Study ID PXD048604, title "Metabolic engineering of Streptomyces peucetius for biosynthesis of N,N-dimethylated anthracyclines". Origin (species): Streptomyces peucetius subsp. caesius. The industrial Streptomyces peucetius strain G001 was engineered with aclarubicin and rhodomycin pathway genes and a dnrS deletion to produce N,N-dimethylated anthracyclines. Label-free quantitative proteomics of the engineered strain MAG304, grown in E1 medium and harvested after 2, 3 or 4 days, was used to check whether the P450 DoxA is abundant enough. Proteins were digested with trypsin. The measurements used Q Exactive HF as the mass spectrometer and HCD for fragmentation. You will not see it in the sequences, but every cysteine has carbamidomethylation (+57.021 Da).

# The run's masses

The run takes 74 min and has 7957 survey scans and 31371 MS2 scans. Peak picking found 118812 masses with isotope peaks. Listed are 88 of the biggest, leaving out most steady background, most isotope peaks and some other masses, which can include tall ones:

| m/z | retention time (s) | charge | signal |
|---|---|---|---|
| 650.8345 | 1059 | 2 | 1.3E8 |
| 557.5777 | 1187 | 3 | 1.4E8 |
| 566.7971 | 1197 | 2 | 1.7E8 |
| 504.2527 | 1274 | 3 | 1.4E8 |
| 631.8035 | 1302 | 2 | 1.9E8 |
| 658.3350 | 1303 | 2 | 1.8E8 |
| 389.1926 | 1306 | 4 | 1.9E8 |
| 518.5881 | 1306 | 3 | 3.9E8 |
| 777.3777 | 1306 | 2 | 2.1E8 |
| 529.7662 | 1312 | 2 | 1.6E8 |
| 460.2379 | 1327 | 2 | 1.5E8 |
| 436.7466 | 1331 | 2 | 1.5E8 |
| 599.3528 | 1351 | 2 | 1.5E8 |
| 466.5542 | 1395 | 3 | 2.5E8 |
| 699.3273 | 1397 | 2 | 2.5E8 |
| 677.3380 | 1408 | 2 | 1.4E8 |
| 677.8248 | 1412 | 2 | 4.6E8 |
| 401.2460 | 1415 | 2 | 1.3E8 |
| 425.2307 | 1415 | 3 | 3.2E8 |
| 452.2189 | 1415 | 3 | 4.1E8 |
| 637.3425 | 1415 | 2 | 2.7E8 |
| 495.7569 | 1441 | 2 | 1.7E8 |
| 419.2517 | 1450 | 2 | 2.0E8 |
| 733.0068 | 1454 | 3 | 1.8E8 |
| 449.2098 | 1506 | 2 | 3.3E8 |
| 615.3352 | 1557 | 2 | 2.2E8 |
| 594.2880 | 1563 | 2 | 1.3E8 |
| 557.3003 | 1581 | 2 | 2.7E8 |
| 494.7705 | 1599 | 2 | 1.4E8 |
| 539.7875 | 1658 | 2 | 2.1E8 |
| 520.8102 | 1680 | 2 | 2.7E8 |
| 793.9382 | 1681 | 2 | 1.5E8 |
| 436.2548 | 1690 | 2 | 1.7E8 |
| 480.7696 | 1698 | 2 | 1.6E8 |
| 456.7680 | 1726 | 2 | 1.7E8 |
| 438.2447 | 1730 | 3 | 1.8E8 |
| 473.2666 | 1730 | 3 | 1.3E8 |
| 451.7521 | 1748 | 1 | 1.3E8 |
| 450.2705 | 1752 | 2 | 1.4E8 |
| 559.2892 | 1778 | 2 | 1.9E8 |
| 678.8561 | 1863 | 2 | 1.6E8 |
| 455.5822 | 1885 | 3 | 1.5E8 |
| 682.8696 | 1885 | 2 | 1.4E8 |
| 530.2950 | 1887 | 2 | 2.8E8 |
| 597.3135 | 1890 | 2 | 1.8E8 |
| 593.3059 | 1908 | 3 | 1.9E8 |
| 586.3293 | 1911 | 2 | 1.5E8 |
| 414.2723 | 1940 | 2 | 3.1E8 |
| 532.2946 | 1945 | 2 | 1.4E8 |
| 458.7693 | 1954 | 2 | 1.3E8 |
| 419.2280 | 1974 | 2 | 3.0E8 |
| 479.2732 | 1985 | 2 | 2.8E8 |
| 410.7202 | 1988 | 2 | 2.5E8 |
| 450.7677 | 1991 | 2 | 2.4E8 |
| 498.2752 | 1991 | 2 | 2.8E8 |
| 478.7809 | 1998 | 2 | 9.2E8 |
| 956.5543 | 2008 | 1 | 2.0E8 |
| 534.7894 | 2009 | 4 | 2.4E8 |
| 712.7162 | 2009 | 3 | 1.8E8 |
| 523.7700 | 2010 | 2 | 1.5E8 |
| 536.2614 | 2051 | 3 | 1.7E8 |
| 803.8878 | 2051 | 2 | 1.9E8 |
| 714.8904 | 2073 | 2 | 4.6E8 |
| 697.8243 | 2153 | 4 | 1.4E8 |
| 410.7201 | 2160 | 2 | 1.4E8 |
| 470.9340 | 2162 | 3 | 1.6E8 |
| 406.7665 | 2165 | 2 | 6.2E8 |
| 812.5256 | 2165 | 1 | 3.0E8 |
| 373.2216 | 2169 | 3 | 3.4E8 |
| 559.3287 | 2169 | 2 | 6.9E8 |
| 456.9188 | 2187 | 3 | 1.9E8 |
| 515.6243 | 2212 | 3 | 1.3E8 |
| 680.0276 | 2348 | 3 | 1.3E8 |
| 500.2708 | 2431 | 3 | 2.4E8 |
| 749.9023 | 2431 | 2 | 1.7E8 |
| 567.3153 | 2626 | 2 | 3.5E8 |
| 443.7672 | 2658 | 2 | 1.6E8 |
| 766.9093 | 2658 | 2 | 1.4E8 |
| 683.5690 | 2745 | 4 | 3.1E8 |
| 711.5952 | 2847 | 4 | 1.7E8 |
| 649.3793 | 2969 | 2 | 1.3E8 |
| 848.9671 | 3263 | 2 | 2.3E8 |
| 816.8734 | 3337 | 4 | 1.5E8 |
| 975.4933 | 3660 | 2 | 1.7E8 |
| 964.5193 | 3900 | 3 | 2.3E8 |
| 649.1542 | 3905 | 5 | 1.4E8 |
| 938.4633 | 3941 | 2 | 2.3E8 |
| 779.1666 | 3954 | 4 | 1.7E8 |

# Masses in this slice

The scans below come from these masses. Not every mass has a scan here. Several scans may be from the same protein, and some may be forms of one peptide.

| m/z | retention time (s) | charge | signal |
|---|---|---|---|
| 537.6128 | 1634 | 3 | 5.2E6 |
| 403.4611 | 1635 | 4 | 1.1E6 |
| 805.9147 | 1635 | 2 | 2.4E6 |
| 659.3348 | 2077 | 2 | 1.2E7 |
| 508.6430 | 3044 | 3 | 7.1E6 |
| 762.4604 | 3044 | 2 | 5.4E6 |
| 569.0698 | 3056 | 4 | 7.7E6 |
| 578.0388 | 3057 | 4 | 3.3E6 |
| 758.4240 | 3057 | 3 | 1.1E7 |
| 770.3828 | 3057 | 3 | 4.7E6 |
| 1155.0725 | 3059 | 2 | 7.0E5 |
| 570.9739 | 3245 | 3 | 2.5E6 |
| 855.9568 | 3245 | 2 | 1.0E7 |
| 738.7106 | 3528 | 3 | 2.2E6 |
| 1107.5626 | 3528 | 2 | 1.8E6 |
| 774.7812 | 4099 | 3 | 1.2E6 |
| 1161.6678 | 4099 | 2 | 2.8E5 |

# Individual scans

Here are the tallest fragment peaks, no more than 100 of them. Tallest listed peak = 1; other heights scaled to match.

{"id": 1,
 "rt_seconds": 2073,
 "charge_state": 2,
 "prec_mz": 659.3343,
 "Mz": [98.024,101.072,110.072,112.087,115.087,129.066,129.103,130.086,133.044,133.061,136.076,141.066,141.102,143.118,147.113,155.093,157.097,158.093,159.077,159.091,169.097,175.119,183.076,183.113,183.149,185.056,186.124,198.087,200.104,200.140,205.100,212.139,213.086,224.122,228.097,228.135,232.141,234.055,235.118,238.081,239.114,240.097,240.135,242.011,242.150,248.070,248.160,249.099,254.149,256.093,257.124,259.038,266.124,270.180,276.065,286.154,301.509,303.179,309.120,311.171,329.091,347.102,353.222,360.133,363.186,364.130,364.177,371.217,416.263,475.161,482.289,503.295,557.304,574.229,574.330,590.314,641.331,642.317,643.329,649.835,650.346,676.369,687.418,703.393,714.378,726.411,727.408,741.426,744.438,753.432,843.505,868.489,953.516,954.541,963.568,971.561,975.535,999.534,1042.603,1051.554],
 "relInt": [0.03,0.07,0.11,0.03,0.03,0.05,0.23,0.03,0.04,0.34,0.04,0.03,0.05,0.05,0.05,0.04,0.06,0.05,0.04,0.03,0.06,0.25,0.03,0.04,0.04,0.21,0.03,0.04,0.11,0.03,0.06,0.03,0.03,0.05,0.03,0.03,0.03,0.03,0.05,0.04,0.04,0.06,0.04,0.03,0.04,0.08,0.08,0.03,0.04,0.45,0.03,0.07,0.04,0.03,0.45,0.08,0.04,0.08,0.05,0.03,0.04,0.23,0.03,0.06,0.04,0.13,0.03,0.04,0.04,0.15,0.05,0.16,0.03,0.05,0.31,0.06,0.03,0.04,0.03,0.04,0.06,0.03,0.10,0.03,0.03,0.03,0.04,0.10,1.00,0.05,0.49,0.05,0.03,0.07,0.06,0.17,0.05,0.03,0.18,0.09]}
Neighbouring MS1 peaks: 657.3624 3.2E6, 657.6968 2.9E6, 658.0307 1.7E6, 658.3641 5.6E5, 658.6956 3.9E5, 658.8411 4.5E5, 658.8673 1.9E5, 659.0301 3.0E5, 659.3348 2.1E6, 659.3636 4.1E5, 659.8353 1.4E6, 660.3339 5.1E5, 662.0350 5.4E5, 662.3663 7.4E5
Ions assigned: 101.072 -> Q immonium; 112.087 -> R-NH3 immonium; 129.103 -> int(VG-CO); 133.044 -> C(cam) immonium; 141.066 -> int(AS-H2O); 157.097 -> int(VG); 158.093 -> y1-NH3; 159.077 -> int(AS); 175.119 -> y1; 200.104 -> int(AQ); 200.140 -> int(QV-CO); 228.135 -> int(QV); 242.150 -> int(IQ); 248.070 -> a2; 270.180 -> int(VGI); 276.065 -> b2; 286.154 -> y2-NH3; 303.179 -> y2; 329.091 -> b3-H2O; 347.102 -> b3; 360.133 -> int(CAQ); 416.263 -> y3; 475.161 -> b4; 503.295 -> y4; 557.304 -> y5-NH3; 574.229 -> b5; 574.330 -> y5; 687.418 -> y6; 727.408 -> y7-NH3; 744.438 -> y7; 843.505 -> y8; 954.541 -> y9-NH3; 971.561 -> y9; 1042.603 -> y10
Best candidate: DCAQVGIASIQR [99%]
Protein: Bifunctional protein FolD (folD, A0ABY6IAA0)

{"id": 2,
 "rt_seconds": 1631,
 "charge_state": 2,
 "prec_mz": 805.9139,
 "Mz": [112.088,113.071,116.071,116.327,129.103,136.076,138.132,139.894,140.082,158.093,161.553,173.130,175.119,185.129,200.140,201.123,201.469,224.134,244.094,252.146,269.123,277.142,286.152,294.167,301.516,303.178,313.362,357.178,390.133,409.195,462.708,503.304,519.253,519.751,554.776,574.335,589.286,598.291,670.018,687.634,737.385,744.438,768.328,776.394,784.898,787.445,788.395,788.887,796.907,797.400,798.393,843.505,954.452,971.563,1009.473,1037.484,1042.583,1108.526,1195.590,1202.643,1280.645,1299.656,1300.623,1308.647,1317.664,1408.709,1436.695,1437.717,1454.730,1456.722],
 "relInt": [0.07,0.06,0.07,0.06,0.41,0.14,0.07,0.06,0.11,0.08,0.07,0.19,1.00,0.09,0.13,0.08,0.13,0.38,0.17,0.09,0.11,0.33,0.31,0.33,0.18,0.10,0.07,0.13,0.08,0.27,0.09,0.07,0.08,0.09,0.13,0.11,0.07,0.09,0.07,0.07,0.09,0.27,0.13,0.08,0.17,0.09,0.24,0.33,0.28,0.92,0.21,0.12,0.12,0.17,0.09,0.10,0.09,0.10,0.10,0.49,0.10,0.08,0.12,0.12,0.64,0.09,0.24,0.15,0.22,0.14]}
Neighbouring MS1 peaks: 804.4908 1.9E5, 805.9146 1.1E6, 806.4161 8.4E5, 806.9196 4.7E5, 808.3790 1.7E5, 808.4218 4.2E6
Relative to scan 1, the neutral mass is about 293.16 Da heavier. The peaks in common include scan 1's y1, y2, y5, y7, y8 and y9. Shifted by that mass: scan 1's b4 to 768.328 (b6 here).
Ions assigned: 112.088 -> R-NH3 immonium; 158.093 -> y1-NH3; 173.130 -> int(SI-CO); 175.119 -> y1; 185.129 -> int(IA); 201.123 -> int(SI); 277.142 -> b2-NH3; 286.152 -> y2-NH3; 294.167 -> b2; 303.178 -> y2; 409.195 -> b3; 462.708 -> b8(2+); 519.253 -> b9(2+); 519.751 -> b9(2+) iso1; 554.776 -> b10(2+); 574.335 -> y5; 589.286 -> b11-H2O(2+); 598.291 -> b11(2+); 737.385 -> y13(2+); 744.438 -> y7; 768.328 -> b6; 796.907 -> parent-H2O(2+); 797.400 -> parent-NH3(2+); 843.505 -> y8; 971.563 -> y9; 1037.484 -> b9; 1108.526 -> b10; 1202.643 -> y11; 1299.656 -> y12-H2O; 1300.623 -> y12-NH3; 1308.647 -> b12; 1317.664 -> y12; 1408.709 -> a13; 1436.695 -> b13; 1456.722 -> y13-NH3
Best candidate: HRDCAQVGIASIQR [99%]
Protein: Bifunctional protein FolD (folD, A0ABY6IAA0)

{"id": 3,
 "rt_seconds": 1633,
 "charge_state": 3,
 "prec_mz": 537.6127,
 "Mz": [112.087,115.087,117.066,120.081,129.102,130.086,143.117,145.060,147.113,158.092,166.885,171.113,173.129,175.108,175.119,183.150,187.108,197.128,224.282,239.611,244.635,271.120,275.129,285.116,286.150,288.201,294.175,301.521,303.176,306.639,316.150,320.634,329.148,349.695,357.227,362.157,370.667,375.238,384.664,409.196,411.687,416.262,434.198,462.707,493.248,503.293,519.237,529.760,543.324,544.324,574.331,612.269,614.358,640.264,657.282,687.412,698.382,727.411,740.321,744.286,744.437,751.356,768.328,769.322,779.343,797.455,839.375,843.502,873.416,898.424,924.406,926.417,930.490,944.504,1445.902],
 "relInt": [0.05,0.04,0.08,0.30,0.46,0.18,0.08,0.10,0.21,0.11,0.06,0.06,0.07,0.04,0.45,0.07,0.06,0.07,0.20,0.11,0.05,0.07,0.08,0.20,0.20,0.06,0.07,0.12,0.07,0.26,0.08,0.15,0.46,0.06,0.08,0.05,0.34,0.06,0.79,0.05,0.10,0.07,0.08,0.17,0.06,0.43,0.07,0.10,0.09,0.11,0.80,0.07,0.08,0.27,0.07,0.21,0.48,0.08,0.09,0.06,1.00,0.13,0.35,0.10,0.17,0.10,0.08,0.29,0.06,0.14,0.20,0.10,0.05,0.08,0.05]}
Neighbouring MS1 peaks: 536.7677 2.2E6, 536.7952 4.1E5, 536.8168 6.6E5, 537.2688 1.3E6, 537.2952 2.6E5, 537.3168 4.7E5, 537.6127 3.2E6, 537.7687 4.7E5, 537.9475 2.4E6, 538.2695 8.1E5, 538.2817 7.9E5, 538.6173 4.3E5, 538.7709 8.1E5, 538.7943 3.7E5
The same neutral mass as scan 2, at another charge and at about the same time. The peaks in common include that scan's b3, b6, b8(2+), y1, y2, y5, y7 and y8.
Ions assigned: 112.087 -> R-NH3 immonium; 143.117 -> int(GI-CO); 158.092 -> y1-NH3; 171.113 -> int(GI); 175.119 -> y1; 285.116 -> b4(2+); 286.150 -> y2-NH3; 303.176 -> y2; 320.634 -> b5(2+); 384.664 -> b6(2+); 409.196 -> b3; 416.262 -> y3; 434.198 -> b7(2+); 462.707 -> b8(2+); 503.293 -> y4; 574.331 -> y5; 612.269 -> a5; 640.264 -> b5; 687.412 -> y6; 727.411 -> y7-NH3; 740.321 -> a6; 744.437 -> y7; 768.328 -> b6; 843.502 -> y8; 924.406 -> b8
Best candidate: HRDCAQVGIASIQR [99%]
Protein: Bifunctional protein FolD (folD, A0ABY6IAA0)

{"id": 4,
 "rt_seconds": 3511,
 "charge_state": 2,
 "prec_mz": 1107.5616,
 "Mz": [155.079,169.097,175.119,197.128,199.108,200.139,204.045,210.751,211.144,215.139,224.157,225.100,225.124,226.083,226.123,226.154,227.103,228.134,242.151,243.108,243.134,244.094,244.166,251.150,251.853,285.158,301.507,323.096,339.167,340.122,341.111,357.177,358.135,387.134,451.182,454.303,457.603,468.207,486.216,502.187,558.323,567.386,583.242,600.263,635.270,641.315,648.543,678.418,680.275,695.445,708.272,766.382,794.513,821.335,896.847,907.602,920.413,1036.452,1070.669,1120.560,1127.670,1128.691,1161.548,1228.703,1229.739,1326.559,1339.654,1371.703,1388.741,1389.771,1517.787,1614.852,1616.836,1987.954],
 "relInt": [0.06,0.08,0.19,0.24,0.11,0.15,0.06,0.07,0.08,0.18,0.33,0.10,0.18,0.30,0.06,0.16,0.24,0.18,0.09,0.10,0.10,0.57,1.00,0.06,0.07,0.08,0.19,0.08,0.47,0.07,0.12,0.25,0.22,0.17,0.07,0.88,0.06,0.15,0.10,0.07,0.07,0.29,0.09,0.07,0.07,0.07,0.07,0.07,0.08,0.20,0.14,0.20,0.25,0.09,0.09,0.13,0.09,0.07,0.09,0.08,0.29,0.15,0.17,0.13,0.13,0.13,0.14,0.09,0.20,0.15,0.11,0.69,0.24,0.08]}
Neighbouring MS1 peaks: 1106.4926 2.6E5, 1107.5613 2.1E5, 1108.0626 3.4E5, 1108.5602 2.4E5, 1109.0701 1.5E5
Ions assigned: 199.108 -> int(PE-CO); 200.139 -> int(LN-CO); 211.144 -> int(LP); 215.139 -> a2; 225.124 -> b2-H2O; 226.083 -> int(NE-H2O); 226.154 -> y2-H2O; 227.103 -> int(PE); 228.134 -> int(LN); 242.151 -> int(QL); 243.134 -> b2; 244.094 -> int(NE); 244.166 -> y2; 339.167 -> b3-H2O; 357.177 -> b3; 358.135 -> int(NEN); 387.134 -> int(PEC); 454.303 -> y4; 468.207 -> b4-H2O; 486.216 -> b4; 567.386 -> y5; 583.242 -> b5-NH3; 600.263 -> b5; 678.418 -> y6-NH3; 695.445 -> y6; 794.513 -> y7; 907.602 -> y8; 1070.669 -> y9; 1127.670 -> y10; 1517.787 -> y13; 1614.852 -> y14
Best candidate: ELNENPECTGYIVQLPLPK [99%]
Protein: Bifunctional protein FolD (folD, A0ABY6IAA0)

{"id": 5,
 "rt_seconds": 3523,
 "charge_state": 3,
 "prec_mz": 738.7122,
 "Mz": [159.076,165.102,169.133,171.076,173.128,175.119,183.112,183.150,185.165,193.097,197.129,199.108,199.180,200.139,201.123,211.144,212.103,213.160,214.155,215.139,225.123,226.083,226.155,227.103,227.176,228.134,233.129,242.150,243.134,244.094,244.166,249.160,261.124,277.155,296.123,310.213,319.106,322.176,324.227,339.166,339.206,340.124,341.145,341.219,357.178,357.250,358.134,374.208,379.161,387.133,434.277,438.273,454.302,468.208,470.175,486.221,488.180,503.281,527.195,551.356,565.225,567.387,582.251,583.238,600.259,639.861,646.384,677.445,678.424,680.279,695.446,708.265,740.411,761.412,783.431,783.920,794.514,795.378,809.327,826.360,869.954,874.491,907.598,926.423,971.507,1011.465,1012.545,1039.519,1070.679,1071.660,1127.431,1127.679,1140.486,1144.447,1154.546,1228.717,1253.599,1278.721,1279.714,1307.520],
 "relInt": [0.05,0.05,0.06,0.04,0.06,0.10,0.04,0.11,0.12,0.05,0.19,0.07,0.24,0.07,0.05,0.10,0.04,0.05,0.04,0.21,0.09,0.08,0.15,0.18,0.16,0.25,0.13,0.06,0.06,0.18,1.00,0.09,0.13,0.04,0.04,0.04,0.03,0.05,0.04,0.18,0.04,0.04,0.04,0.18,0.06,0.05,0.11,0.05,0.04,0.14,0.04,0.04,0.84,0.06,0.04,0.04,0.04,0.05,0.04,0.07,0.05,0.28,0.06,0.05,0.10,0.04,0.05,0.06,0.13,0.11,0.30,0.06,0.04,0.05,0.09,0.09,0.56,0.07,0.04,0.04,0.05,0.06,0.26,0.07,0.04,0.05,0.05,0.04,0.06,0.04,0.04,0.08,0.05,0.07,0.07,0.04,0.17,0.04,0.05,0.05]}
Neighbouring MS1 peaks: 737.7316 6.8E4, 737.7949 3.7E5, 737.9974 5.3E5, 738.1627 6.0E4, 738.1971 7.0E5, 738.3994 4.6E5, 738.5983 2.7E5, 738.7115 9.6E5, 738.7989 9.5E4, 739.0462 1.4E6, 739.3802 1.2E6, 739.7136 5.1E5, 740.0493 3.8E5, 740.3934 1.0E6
Same neutral mass as scan 4, at another charge and at about the same time. The peaks in common include that scan's b5, y2, y4, y5, y6, y7, y8 and y10.
Ions assigned: 159.076 -> int(TG); 183.150 -> int(LP-CO); 185.165 -> int(IV-CO); 199.108 -> int(PE-CO); 200.139 -> int(LN-CO); 211.144 -> int(LP); 212.103 -> int(NP); 213.160 -> int(IV); 214.155 -> int(QL-CO); 215.139 -> a2; 225.123 -> b2-H2O; 226.083 -> int(NE-H2O); 226.155 -> y2-H2O; 227.103 -> int(PE); 228.134 -> int(LN); 242.150 -> int(QL); 243.134 -> b2; 244.094 -> int(NE); 244.166 -> y2; 249.160 -> int(YI-CO); 277.155 -> int(YI); 319.106 -> int(CTG); 324.227 -> int(LPL); 339.166 -> b3-H2O; 340.124 -> int(NEN-H2O); 341.145 -> int(ENP); 341.219 -> int(IVQ); 357.178 -> b3; 357.250 -> y3; 358.134 -> int(NEN); 387.133 -> int(PEC); 438.273 -> int(VQLP); 454.302 -> y4; 468.208 -> b4-H2O; 486.221 -> b4; 488.180 -> int(PECT); 567.387 -> y5; 582.251 -> b5-H2O; 583.238 -> b5-NH3; 600.259 -> b5; 678.424 -> y6-NH3; 695.446 -> y6; 708.265 -> int(PECTGY); 794.514 -> y7; 809.327 -> b7-NH3; 826.360 -> b7; 907.598 -> y8; 1127.431 -> b10-NH3; 1127.679 -> y10; 1144.447 -> b10; 1228.717 -> y11; 1307.520 -> b11
Best candidate: ELNENPECTGYIVQLPLPK [99%]
Protein: Bifunctional protein FolD (folD, A0ABY6IAA0)

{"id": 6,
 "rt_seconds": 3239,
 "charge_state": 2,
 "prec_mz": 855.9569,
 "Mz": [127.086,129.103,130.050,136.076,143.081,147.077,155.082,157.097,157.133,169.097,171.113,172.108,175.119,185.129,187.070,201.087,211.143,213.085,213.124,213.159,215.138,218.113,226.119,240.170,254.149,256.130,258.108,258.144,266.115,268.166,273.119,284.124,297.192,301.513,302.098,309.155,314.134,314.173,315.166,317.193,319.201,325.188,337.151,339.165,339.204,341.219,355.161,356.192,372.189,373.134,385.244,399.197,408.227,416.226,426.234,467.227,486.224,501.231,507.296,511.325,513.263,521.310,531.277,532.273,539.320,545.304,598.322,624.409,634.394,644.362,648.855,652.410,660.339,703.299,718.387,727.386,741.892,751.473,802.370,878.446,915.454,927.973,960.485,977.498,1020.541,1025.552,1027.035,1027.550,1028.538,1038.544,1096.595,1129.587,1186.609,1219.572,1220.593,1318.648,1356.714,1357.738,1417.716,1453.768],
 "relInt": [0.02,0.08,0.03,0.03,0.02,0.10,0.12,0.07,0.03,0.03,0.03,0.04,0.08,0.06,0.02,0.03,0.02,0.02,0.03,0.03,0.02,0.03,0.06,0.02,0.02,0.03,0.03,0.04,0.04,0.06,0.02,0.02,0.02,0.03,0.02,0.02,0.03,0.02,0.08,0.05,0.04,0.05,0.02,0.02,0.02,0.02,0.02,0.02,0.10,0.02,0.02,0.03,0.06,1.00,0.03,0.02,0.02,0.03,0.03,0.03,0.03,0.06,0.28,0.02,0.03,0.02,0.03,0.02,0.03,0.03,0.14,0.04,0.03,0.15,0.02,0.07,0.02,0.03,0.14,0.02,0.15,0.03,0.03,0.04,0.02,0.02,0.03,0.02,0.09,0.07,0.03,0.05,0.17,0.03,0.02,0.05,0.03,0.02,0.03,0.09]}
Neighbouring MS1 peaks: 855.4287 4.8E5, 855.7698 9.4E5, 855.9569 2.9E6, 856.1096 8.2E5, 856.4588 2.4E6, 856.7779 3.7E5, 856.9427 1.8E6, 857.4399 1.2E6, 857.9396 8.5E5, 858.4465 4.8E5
Ions assigned: 127.086 -> int(PG-CO); 129.103 -> a2; 155.082 -> int(PG); 157.097 -> b2; 171.113 -> int(GL); 175.119 -> y1; 213.085 -> int(DP); 213.159 -> int(LV); 215.138 -> int(TL); 256.130 -> int(TPG); 258.144 -> b3; 268.166 -> int(PGL); 325.188 -> int(PGLG); 385.244 -> int(LGTL); 399.197 -> y4-NH3; 416.226 -> y4; 426.234 -> int(PGLGT); 507.296 -> b6-H2O; 539.320 -> int(PGLGTL); 703.299 -> y7; 718.387 -> y15-H2O(2+); 727.386 -> y15(2+); 802.370 -> y8; 915.454 -> y9; 1028.538 -> y10; 1129.587 -> y11; 1186.609 -> y12; 1356.714 -> y14; 1453.768 -> y15
Best candidate: GVTPGLGTLLVGDDPGSR [99%]
Protein: Bifunctional protein FolD (folD, A0ABY6IAA0)

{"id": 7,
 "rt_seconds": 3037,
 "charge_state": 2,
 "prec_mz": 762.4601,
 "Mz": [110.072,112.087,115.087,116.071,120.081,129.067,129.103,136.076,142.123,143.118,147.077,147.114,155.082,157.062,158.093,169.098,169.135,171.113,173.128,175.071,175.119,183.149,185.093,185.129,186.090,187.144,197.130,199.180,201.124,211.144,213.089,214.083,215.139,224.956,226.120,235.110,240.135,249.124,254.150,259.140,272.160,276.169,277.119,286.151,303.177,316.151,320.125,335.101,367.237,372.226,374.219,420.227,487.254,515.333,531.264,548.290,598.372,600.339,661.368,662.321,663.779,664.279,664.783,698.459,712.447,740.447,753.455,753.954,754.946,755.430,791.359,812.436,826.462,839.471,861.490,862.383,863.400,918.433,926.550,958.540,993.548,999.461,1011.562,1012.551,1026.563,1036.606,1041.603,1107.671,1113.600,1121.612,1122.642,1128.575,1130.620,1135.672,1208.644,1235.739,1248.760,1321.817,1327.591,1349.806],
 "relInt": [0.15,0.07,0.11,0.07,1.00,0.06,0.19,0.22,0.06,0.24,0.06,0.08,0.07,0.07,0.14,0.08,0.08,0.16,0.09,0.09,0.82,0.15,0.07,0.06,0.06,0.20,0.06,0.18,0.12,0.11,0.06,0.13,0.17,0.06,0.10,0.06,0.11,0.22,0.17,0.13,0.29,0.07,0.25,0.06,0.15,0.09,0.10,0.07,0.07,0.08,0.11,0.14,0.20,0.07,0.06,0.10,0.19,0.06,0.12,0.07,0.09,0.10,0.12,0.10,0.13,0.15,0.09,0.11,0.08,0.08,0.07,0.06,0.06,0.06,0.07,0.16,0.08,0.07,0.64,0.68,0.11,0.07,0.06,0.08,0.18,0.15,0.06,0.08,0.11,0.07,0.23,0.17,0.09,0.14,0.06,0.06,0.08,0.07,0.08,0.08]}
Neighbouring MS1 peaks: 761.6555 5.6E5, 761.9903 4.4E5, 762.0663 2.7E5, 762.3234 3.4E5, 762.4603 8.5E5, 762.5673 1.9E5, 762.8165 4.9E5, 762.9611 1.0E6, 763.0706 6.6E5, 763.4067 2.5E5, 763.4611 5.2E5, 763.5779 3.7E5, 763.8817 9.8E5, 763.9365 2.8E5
Ions assigned: 112.087 -> R-NH3 immonium; 143.118 -> a2; 158.093 -> y1-NH3; 171.113 -> b2; 175.119 -> y1; 254.150 -> b3-H2O; 259.140 -> y2-NH3; 272.160 -> b3; 276.169 -> y2; 367.237 -> b4-H2O; 372.226 -> y3-NH3; 598.372 -> b6; 698.459 -> y6; 753.455 -> parent-H2O(2+); 753.954 -> parent-NH3(2+); 826.462 -> b8; 926.550 -> y8; 1036.606 -> b10; 1107.671 -> a11; 1122.642 -> y10-NH3; 1135.672 -> b11; 1235.739 -> y11-NH3; 1248.760 -> b12; 1321.817 -> a13; 1349.806 -> b13
Best candidate: GITIGRPMPLVLTR [99%]
Protein: Bifunctional protein FolD (folD, A0ABY6IAA0)

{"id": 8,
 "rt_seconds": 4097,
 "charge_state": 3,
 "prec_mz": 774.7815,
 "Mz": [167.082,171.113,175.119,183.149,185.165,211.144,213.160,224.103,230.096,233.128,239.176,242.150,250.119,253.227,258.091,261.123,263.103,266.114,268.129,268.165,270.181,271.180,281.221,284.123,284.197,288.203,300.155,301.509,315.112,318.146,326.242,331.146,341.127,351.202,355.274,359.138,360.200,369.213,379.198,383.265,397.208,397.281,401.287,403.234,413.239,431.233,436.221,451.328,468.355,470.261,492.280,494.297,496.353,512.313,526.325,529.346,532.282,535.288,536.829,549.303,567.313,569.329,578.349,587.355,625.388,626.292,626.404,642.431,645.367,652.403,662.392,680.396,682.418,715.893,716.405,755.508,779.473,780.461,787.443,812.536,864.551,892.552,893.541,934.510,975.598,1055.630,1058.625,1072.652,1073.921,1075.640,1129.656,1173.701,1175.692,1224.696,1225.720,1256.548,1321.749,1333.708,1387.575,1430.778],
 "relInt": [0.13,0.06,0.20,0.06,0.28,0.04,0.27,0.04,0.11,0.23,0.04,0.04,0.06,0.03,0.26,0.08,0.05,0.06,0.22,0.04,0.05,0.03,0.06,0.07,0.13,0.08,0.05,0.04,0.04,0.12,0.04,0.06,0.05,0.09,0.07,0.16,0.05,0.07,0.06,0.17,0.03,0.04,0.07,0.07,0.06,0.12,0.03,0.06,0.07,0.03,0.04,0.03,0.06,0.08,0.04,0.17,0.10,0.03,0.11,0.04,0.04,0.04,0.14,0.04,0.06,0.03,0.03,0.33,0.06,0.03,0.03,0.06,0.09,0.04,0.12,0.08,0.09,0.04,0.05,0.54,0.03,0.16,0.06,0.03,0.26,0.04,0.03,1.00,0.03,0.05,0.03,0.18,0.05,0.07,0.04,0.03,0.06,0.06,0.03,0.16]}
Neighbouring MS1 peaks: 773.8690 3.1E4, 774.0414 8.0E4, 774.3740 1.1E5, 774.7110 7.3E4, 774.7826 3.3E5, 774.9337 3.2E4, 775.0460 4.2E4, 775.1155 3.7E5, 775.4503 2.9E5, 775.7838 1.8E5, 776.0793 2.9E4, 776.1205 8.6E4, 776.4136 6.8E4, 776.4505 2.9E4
Ions assigned: 171.113 -> int(LG); 175.119 -> y1; 183.149 -> int(PL-CO); 185.165 -> a2; 211.144 -> int(PL); 213.160 -> b2; 230.096 -> int(PC-CO); 233.128 -> int(PY-CO); 242.150 -> int(IQ); 258.091 -> int(PC); 261.123 -> int(PY); 266.114 -> int(EGP-H2O); 268.165 -> int(GPL); 270.181 -> int(VLG); 271.180 -> y2-NH3; 284.123 -> int(EGP); 284.197 -> int(LGI); 288.203 -> y2; 300.155 -> int(GIE); 318.146 -> int(PYG); 326.242 -> b3; 341.127 -> int(PCT-H2O); 359.138 -> int(PCT); 383.265 -> b4; 397.208 -> int(IEGP); 401.287 -> y3; 413.239 -> int(LGIE); 468.355 -> a5; 496.353 -> b5; 512.313 -> y4-NH3; 529.346 -> y4; 536.829 -> y9(2+); 578.349 -> y10-H2O(2+); 587.355 -> y10(2+); 625.388 -> b6; 642.431 -> y5; 682.418 -> b7; 715.893 -> y12(2+); 755.508 -> y6; 779.473 -> b8; 812.536 -> y7; 864.551 -> a9; 892.552 -> b9; 975.598 -> y8; 1055.630 -> y9-NH3; 1072.652 -> y9; 1173.701 -> y10; 1430.778 -> y12
Best candidate: LVLGIEGPLPCTPYGIIQLLR [99%]
Protein: Bifunctional protein FolD (folD, A0ABY6IAA0)

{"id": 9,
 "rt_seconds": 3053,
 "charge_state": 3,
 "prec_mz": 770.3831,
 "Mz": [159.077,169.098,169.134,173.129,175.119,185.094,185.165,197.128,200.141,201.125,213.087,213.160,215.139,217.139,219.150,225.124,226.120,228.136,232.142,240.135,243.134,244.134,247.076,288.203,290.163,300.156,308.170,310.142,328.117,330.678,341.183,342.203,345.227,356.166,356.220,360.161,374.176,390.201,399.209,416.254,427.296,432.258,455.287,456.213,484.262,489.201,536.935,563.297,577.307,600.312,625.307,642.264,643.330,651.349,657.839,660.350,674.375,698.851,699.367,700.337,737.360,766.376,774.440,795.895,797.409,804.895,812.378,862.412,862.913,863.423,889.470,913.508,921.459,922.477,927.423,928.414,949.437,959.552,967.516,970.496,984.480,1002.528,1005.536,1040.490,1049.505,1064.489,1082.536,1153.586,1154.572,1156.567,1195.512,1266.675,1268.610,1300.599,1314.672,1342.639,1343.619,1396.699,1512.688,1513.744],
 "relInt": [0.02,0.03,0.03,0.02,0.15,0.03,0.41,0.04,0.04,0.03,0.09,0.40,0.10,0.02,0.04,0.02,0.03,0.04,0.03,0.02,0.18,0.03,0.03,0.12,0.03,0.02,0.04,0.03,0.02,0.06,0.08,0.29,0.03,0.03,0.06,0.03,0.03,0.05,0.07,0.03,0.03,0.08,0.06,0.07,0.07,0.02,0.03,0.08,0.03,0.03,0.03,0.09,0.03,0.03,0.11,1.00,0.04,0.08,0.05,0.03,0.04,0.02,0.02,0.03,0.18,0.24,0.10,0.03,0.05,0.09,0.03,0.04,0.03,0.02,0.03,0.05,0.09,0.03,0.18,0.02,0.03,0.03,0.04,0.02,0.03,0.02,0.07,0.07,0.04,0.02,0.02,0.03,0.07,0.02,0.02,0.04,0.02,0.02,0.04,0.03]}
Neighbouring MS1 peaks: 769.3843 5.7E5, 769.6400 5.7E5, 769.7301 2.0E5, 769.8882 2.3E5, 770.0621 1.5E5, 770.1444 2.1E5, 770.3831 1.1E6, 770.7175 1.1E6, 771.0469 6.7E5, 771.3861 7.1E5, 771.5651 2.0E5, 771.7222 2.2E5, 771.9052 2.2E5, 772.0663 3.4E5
Ions assigned: 173.129 -> int(SL-CO); 175.119 -> y1; 185.094 -> int(DP-CO); 185.165 -> a2; 201.125 -> int(SL); 213.087 -> int(DP); 213.160 -> b2; 215.139 -> int(LE-CO); 225.124 -> int(LE-H2O); 232.142 -> y2; 243.134 -> int(LE); 247.076 -> int(MD); 308.170 -> int(GLH); 328.117 -> int(DPD); 330.678 -> y6(2+); 341.183 -> int(PDK); 342.203 -> b3; 345.227 -> y3; 356.166 -> int(ELM-H2O); 356.220 -> int(LEL); 360.161 -> int(LMD); 374.176 -> int(ELM); 390.201 -> y7-H2O(2+); 399.209 -> y7(2+); 432.258 -> y4; 455.287 -> b4; 456.213 -> int(DPDK); 484.262 -> y9(2+); 489.201 -> int(ELMD); 563.297 -> y5; 643.330 -> y6-NH3; 660.350 -> y6; 698.851 -> y13(2+); 700.337 -> b13(2+); 737.360 -> y20(3+); 795.895 -> y15-H2O(2+); 797.409 -> y7; 804.895 -> y15(2+); 862.412 -> y16(2+); 862.913 -> y16(2+) iso1; 967.516 -> y9; 984.480 -> y18(2+); 1040.490 -> y19-NH3(2+); 1082.536 -> y10; 1153.586 -> y11; 1156.567 -> b10; 1268.610 -> y12; 1342.639 -> b12; 1396.699 -> y13
Best candidate: VLELMDPDKDADGLHPMSLGR [99%]
Protein: Bifunctional protein FolD (folD, A0ABY6IAA0)

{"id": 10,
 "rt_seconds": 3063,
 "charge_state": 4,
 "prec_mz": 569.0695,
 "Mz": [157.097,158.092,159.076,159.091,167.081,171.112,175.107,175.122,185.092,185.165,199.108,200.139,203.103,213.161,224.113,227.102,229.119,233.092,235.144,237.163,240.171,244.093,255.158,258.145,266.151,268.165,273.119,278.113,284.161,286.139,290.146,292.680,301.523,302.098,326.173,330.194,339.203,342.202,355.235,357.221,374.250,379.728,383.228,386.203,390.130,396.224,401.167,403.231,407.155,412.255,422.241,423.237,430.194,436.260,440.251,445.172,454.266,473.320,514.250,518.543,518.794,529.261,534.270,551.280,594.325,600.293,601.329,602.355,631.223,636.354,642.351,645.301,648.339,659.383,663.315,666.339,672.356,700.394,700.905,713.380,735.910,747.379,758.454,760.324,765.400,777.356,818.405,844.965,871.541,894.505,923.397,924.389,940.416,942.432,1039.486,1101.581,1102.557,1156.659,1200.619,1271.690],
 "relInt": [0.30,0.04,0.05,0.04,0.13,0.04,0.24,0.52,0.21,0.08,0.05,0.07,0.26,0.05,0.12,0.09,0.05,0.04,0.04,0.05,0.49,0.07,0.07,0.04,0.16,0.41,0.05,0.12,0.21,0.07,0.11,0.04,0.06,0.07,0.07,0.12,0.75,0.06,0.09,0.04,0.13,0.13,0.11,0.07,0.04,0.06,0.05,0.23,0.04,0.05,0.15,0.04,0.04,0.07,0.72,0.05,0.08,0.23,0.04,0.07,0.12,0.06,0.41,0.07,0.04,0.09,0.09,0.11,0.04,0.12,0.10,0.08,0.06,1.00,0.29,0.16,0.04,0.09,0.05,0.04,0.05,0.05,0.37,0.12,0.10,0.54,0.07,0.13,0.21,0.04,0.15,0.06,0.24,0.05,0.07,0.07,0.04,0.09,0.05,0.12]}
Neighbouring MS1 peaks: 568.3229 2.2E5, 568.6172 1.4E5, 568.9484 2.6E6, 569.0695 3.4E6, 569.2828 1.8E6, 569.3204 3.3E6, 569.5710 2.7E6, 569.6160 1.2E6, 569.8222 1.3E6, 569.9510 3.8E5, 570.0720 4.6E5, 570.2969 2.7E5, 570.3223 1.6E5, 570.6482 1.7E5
Ions assigned: 158.092 -> y1-NH3; 175.107 -> a2; 175.122 -> y1; 185.092 -> b2-H2O; 203.103 -> b2; 237.163 -> y4(2+); 266.151 -> int(PSV-H2O); 284.161 -> int(PSV); 286.139 -> int(TPS); 292.680 -> y5-H2O(2+); 302.098 -> int(N[+0.9840]GE); 330.194 -> y6(2+); 342.202 -> int(EVL); 357.221 -> y3-NH3; 374.250 -> y3; 379.728 -> y7(2+); 383.228 -> int(PSVV); 401.167 -> int(N[+0.9840]GEV); 430.194 -> int(KN[+0.9840]GE); 454.266 -> int(PSVVA); 473.320 -> y4; 518.543 -> y20(4+); 518.794 -> y20(4+) iso1; 602.355 -> y5; 636.354 -> y12(2+); 642.351 -> y6-NH3; 659.383 -> y6; 700.394 -> y13(2+); 735.910 -> y14(2+); 758.454 -> y7; 844.965 -> y16(2+); 871.541 -> y8; 894.505 -> y17(2+); 1156.659 -> y11; 1271.690 -> y12
Best candidate: TTPSVVAFAKN[+0.9840]GEVLVGEVAKR [98%]
Protein: Chaperone protein DnaK (dnaK, A0ABY6IB50)

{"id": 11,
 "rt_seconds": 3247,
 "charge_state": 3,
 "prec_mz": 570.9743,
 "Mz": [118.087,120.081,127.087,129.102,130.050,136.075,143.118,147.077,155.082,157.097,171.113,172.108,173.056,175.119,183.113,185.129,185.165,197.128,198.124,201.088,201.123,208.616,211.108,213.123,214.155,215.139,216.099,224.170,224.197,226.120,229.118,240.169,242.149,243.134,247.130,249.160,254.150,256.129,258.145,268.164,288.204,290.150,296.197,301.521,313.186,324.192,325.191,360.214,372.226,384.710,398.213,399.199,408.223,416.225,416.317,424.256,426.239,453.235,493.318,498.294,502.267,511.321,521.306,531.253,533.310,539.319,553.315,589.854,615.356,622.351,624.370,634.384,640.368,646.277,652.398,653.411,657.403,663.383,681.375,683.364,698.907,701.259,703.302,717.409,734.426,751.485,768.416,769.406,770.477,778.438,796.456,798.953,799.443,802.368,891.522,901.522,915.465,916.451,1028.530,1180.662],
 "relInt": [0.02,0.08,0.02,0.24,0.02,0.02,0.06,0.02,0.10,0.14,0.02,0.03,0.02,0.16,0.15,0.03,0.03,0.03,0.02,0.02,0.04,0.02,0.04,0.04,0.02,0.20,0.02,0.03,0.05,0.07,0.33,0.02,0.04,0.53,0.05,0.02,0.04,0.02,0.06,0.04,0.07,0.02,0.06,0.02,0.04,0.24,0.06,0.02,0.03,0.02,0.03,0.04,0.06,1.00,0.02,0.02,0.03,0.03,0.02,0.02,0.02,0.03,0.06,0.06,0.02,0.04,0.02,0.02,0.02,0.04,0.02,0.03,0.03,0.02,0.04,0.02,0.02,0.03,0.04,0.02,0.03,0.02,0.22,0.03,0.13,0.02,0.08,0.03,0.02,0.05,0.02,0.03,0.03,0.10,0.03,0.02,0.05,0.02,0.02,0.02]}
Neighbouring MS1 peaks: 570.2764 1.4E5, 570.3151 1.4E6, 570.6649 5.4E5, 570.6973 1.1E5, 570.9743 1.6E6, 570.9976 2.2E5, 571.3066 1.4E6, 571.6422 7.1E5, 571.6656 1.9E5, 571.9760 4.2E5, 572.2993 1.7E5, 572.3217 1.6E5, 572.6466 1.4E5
The same neutral mass as scan 6, at another charge and at about the same time. The peaks in common include that scan's b2, b3, y1, y4, y7, y8 and y10.
Ions assigned: 129.102 -> a2; 157.097 -> b2; 175.119 -> y1; 208.616 -> y4(2+); 256.129 -> int(TPG); 258.145 -> b3; 268.164 -> int(PGL); 398.213 -> y4-H2O; 399.199 -> y4-NH3; 416.225 -> y4; 531.253 -> y5; 539.319 -> int(PGLGTL); 646.277 -> y6; 703.302 -> y7; 769.406 -> y16-NH3(2+); 778.438 -> b9-H2O; 796.456 -> b9; 802.368 -> y8; 891.522 -> b10-H2O; 1028.530 -> y10; 1180.662 -> b13
Best candidate: GVTPGLGTLLVGDDPGSR [99%]
Protein: Bifunctional protein FolD (folD, A0ABY6IAA0)

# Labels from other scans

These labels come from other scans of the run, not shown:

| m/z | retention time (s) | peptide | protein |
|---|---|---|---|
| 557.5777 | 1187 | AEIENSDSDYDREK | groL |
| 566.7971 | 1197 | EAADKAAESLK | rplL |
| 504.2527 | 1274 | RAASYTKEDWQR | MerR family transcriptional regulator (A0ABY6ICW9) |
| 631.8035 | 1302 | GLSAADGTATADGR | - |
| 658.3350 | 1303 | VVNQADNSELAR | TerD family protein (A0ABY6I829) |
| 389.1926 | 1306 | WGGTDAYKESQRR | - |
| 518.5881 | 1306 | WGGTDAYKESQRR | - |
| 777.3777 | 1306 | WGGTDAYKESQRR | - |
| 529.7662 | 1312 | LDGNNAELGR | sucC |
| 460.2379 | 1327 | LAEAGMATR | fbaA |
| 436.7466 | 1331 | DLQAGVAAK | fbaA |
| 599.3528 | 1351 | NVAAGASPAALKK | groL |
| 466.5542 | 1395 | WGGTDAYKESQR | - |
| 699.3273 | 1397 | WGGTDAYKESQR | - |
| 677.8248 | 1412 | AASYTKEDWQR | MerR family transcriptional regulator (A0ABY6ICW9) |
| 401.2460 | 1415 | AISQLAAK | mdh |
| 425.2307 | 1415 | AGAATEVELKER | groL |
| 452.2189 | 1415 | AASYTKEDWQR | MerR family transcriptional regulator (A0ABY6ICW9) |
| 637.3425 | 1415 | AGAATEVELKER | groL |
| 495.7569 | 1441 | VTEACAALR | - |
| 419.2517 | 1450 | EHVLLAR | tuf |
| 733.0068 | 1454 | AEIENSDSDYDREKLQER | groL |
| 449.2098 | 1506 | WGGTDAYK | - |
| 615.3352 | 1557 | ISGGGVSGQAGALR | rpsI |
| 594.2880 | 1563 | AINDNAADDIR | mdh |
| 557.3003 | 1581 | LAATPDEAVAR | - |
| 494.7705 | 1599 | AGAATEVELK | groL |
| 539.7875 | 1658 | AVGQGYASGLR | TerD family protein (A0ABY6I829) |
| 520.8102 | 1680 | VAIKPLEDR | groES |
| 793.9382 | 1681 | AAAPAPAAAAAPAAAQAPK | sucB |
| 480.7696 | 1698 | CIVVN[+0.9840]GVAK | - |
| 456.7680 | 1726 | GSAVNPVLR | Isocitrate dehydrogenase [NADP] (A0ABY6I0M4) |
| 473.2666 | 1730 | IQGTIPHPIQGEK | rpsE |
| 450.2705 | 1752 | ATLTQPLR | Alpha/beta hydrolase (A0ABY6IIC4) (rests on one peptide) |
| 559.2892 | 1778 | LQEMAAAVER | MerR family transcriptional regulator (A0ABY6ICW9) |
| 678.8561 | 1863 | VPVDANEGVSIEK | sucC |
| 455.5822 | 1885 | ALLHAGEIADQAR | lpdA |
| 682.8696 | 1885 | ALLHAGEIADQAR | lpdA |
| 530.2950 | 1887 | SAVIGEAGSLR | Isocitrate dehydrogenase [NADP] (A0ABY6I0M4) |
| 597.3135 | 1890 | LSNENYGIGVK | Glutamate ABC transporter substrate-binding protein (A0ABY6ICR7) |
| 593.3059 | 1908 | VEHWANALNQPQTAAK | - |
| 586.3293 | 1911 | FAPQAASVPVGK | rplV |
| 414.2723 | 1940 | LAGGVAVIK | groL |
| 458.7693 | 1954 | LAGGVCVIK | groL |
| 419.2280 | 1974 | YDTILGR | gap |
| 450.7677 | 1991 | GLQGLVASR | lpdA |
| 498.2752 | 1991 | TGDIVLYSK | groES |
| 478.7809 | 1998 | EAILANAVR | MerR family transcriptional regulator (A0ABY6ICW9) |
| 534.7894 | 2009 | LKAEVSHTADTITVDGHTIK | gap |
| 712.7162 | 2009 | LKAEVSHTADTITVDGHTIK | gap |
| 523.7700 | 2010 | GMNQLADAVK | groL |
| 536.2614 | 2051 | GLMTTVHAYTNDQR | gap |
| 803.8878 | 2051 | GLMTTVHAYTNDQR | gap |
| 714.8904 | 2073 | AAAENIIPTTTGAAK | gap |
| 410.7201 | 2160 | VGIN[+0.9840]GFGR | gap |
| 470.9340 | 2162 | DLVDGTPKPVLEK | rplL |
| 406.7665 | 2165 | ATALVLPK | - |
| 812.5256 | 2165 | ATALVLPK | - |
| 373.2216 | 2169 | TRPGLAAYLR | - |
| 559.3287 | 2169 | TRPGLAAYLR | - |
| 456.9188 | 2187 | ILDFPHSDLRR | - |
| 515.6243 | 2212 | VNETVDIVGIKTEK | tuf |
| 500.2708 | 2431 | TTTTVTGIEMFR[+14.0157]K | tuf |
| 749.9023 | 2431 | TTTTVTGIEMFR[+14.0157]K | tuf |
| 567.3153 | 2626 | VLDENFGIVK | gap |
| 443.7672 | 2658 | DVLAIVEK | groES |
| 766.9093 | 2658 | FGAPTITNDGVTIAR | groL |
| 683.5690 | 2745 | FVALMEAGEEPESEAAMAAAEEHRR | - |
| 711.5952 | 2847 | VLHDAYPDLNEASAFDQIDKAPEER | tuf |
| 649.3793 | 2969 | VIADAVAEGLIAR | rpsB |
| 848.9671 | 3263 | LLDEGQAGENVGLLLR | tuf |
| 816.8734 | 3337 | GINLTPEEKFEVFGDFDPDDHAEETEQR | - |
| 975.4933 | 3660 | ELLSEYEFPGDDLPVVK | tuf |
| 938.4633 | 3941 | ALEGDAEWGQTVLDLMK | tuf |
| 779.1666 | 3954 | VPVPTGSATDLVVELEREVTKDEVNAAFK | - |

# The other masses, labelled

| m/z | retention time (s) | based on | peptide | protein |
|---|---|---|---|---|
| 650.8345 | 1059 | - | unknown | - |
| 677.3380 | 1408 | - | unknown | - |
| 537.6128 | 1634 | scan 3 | HRDCAQVGIASIQR | folD |
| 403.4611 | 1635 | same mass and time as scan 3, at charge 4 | HRDCAQVGIASIQR | folD |
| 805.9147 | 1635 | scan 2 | HRDCAQVGIASIQR | folD |
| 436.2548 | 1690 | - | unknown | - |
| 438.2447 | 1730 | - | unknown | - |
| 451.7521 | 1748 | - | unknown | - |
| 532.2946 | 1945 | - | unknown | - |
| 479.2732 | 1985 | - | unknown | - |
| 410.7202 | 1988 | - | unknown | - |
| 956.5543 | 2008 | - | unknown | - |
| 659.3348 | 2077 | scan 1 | DCAQVGIASIQR | folD |
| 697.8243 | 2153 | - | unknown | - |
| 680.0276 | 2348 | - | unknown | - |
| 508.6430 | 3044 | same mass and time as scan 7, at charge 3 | GITIGRPMPLVLTR | folD |
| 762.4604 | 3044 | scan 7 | GITIGRPMPLVLTR | folD |
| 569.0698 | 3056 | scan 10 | TTPSVVAFAKN[+0.9840]GEVLVGEVAKR | dnaK |
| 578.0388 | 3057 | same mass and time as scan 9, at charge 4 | VLELMDPDKDADGLHPMSLGR | folD |
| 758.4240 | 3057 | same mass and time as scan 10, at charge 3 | TTPSVVAFAKN[+0.9840]GEVLVGEVAKR | dnaK |
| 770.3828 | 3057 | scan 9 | VLELMDPDKDADGLHPMSLGR | folD |
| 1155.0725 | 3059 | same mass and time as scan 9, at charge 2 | VLELMDPDKDADGLHPMSLGR | folD |
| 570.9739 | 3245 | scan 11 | GVTPGLGTLLVGDDPGSR | folD |
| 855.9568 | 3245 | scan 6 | GVTPGLGTLLVGDDPGSR | folD |
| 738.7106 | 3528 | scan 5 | ELNENPECTGYIVQLPLPK | folD |
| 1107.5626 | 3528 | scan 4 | ELNENPECTGYIVQLPLPK | folD |
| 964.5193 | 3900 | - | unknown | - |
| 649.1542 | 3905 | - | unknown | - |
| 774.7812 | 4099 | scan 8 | LVLGIEGPLPCTPYGIIQLLR | folD |
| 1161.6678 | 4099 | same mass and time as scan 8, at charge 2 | LVLGIEGPLPCTPYGIIQLLR | folD |

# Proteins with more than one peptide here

- Scans 1, 2, 3, 4, 5, 6, 7, 8, 9 and 11: 7 peptides of Bifunctional protein FolD (folD, A0ABY6IAA0). These scans cover residues 30-47, 54-67, 84-102, 109-150 and 167-180 of its 289 residues.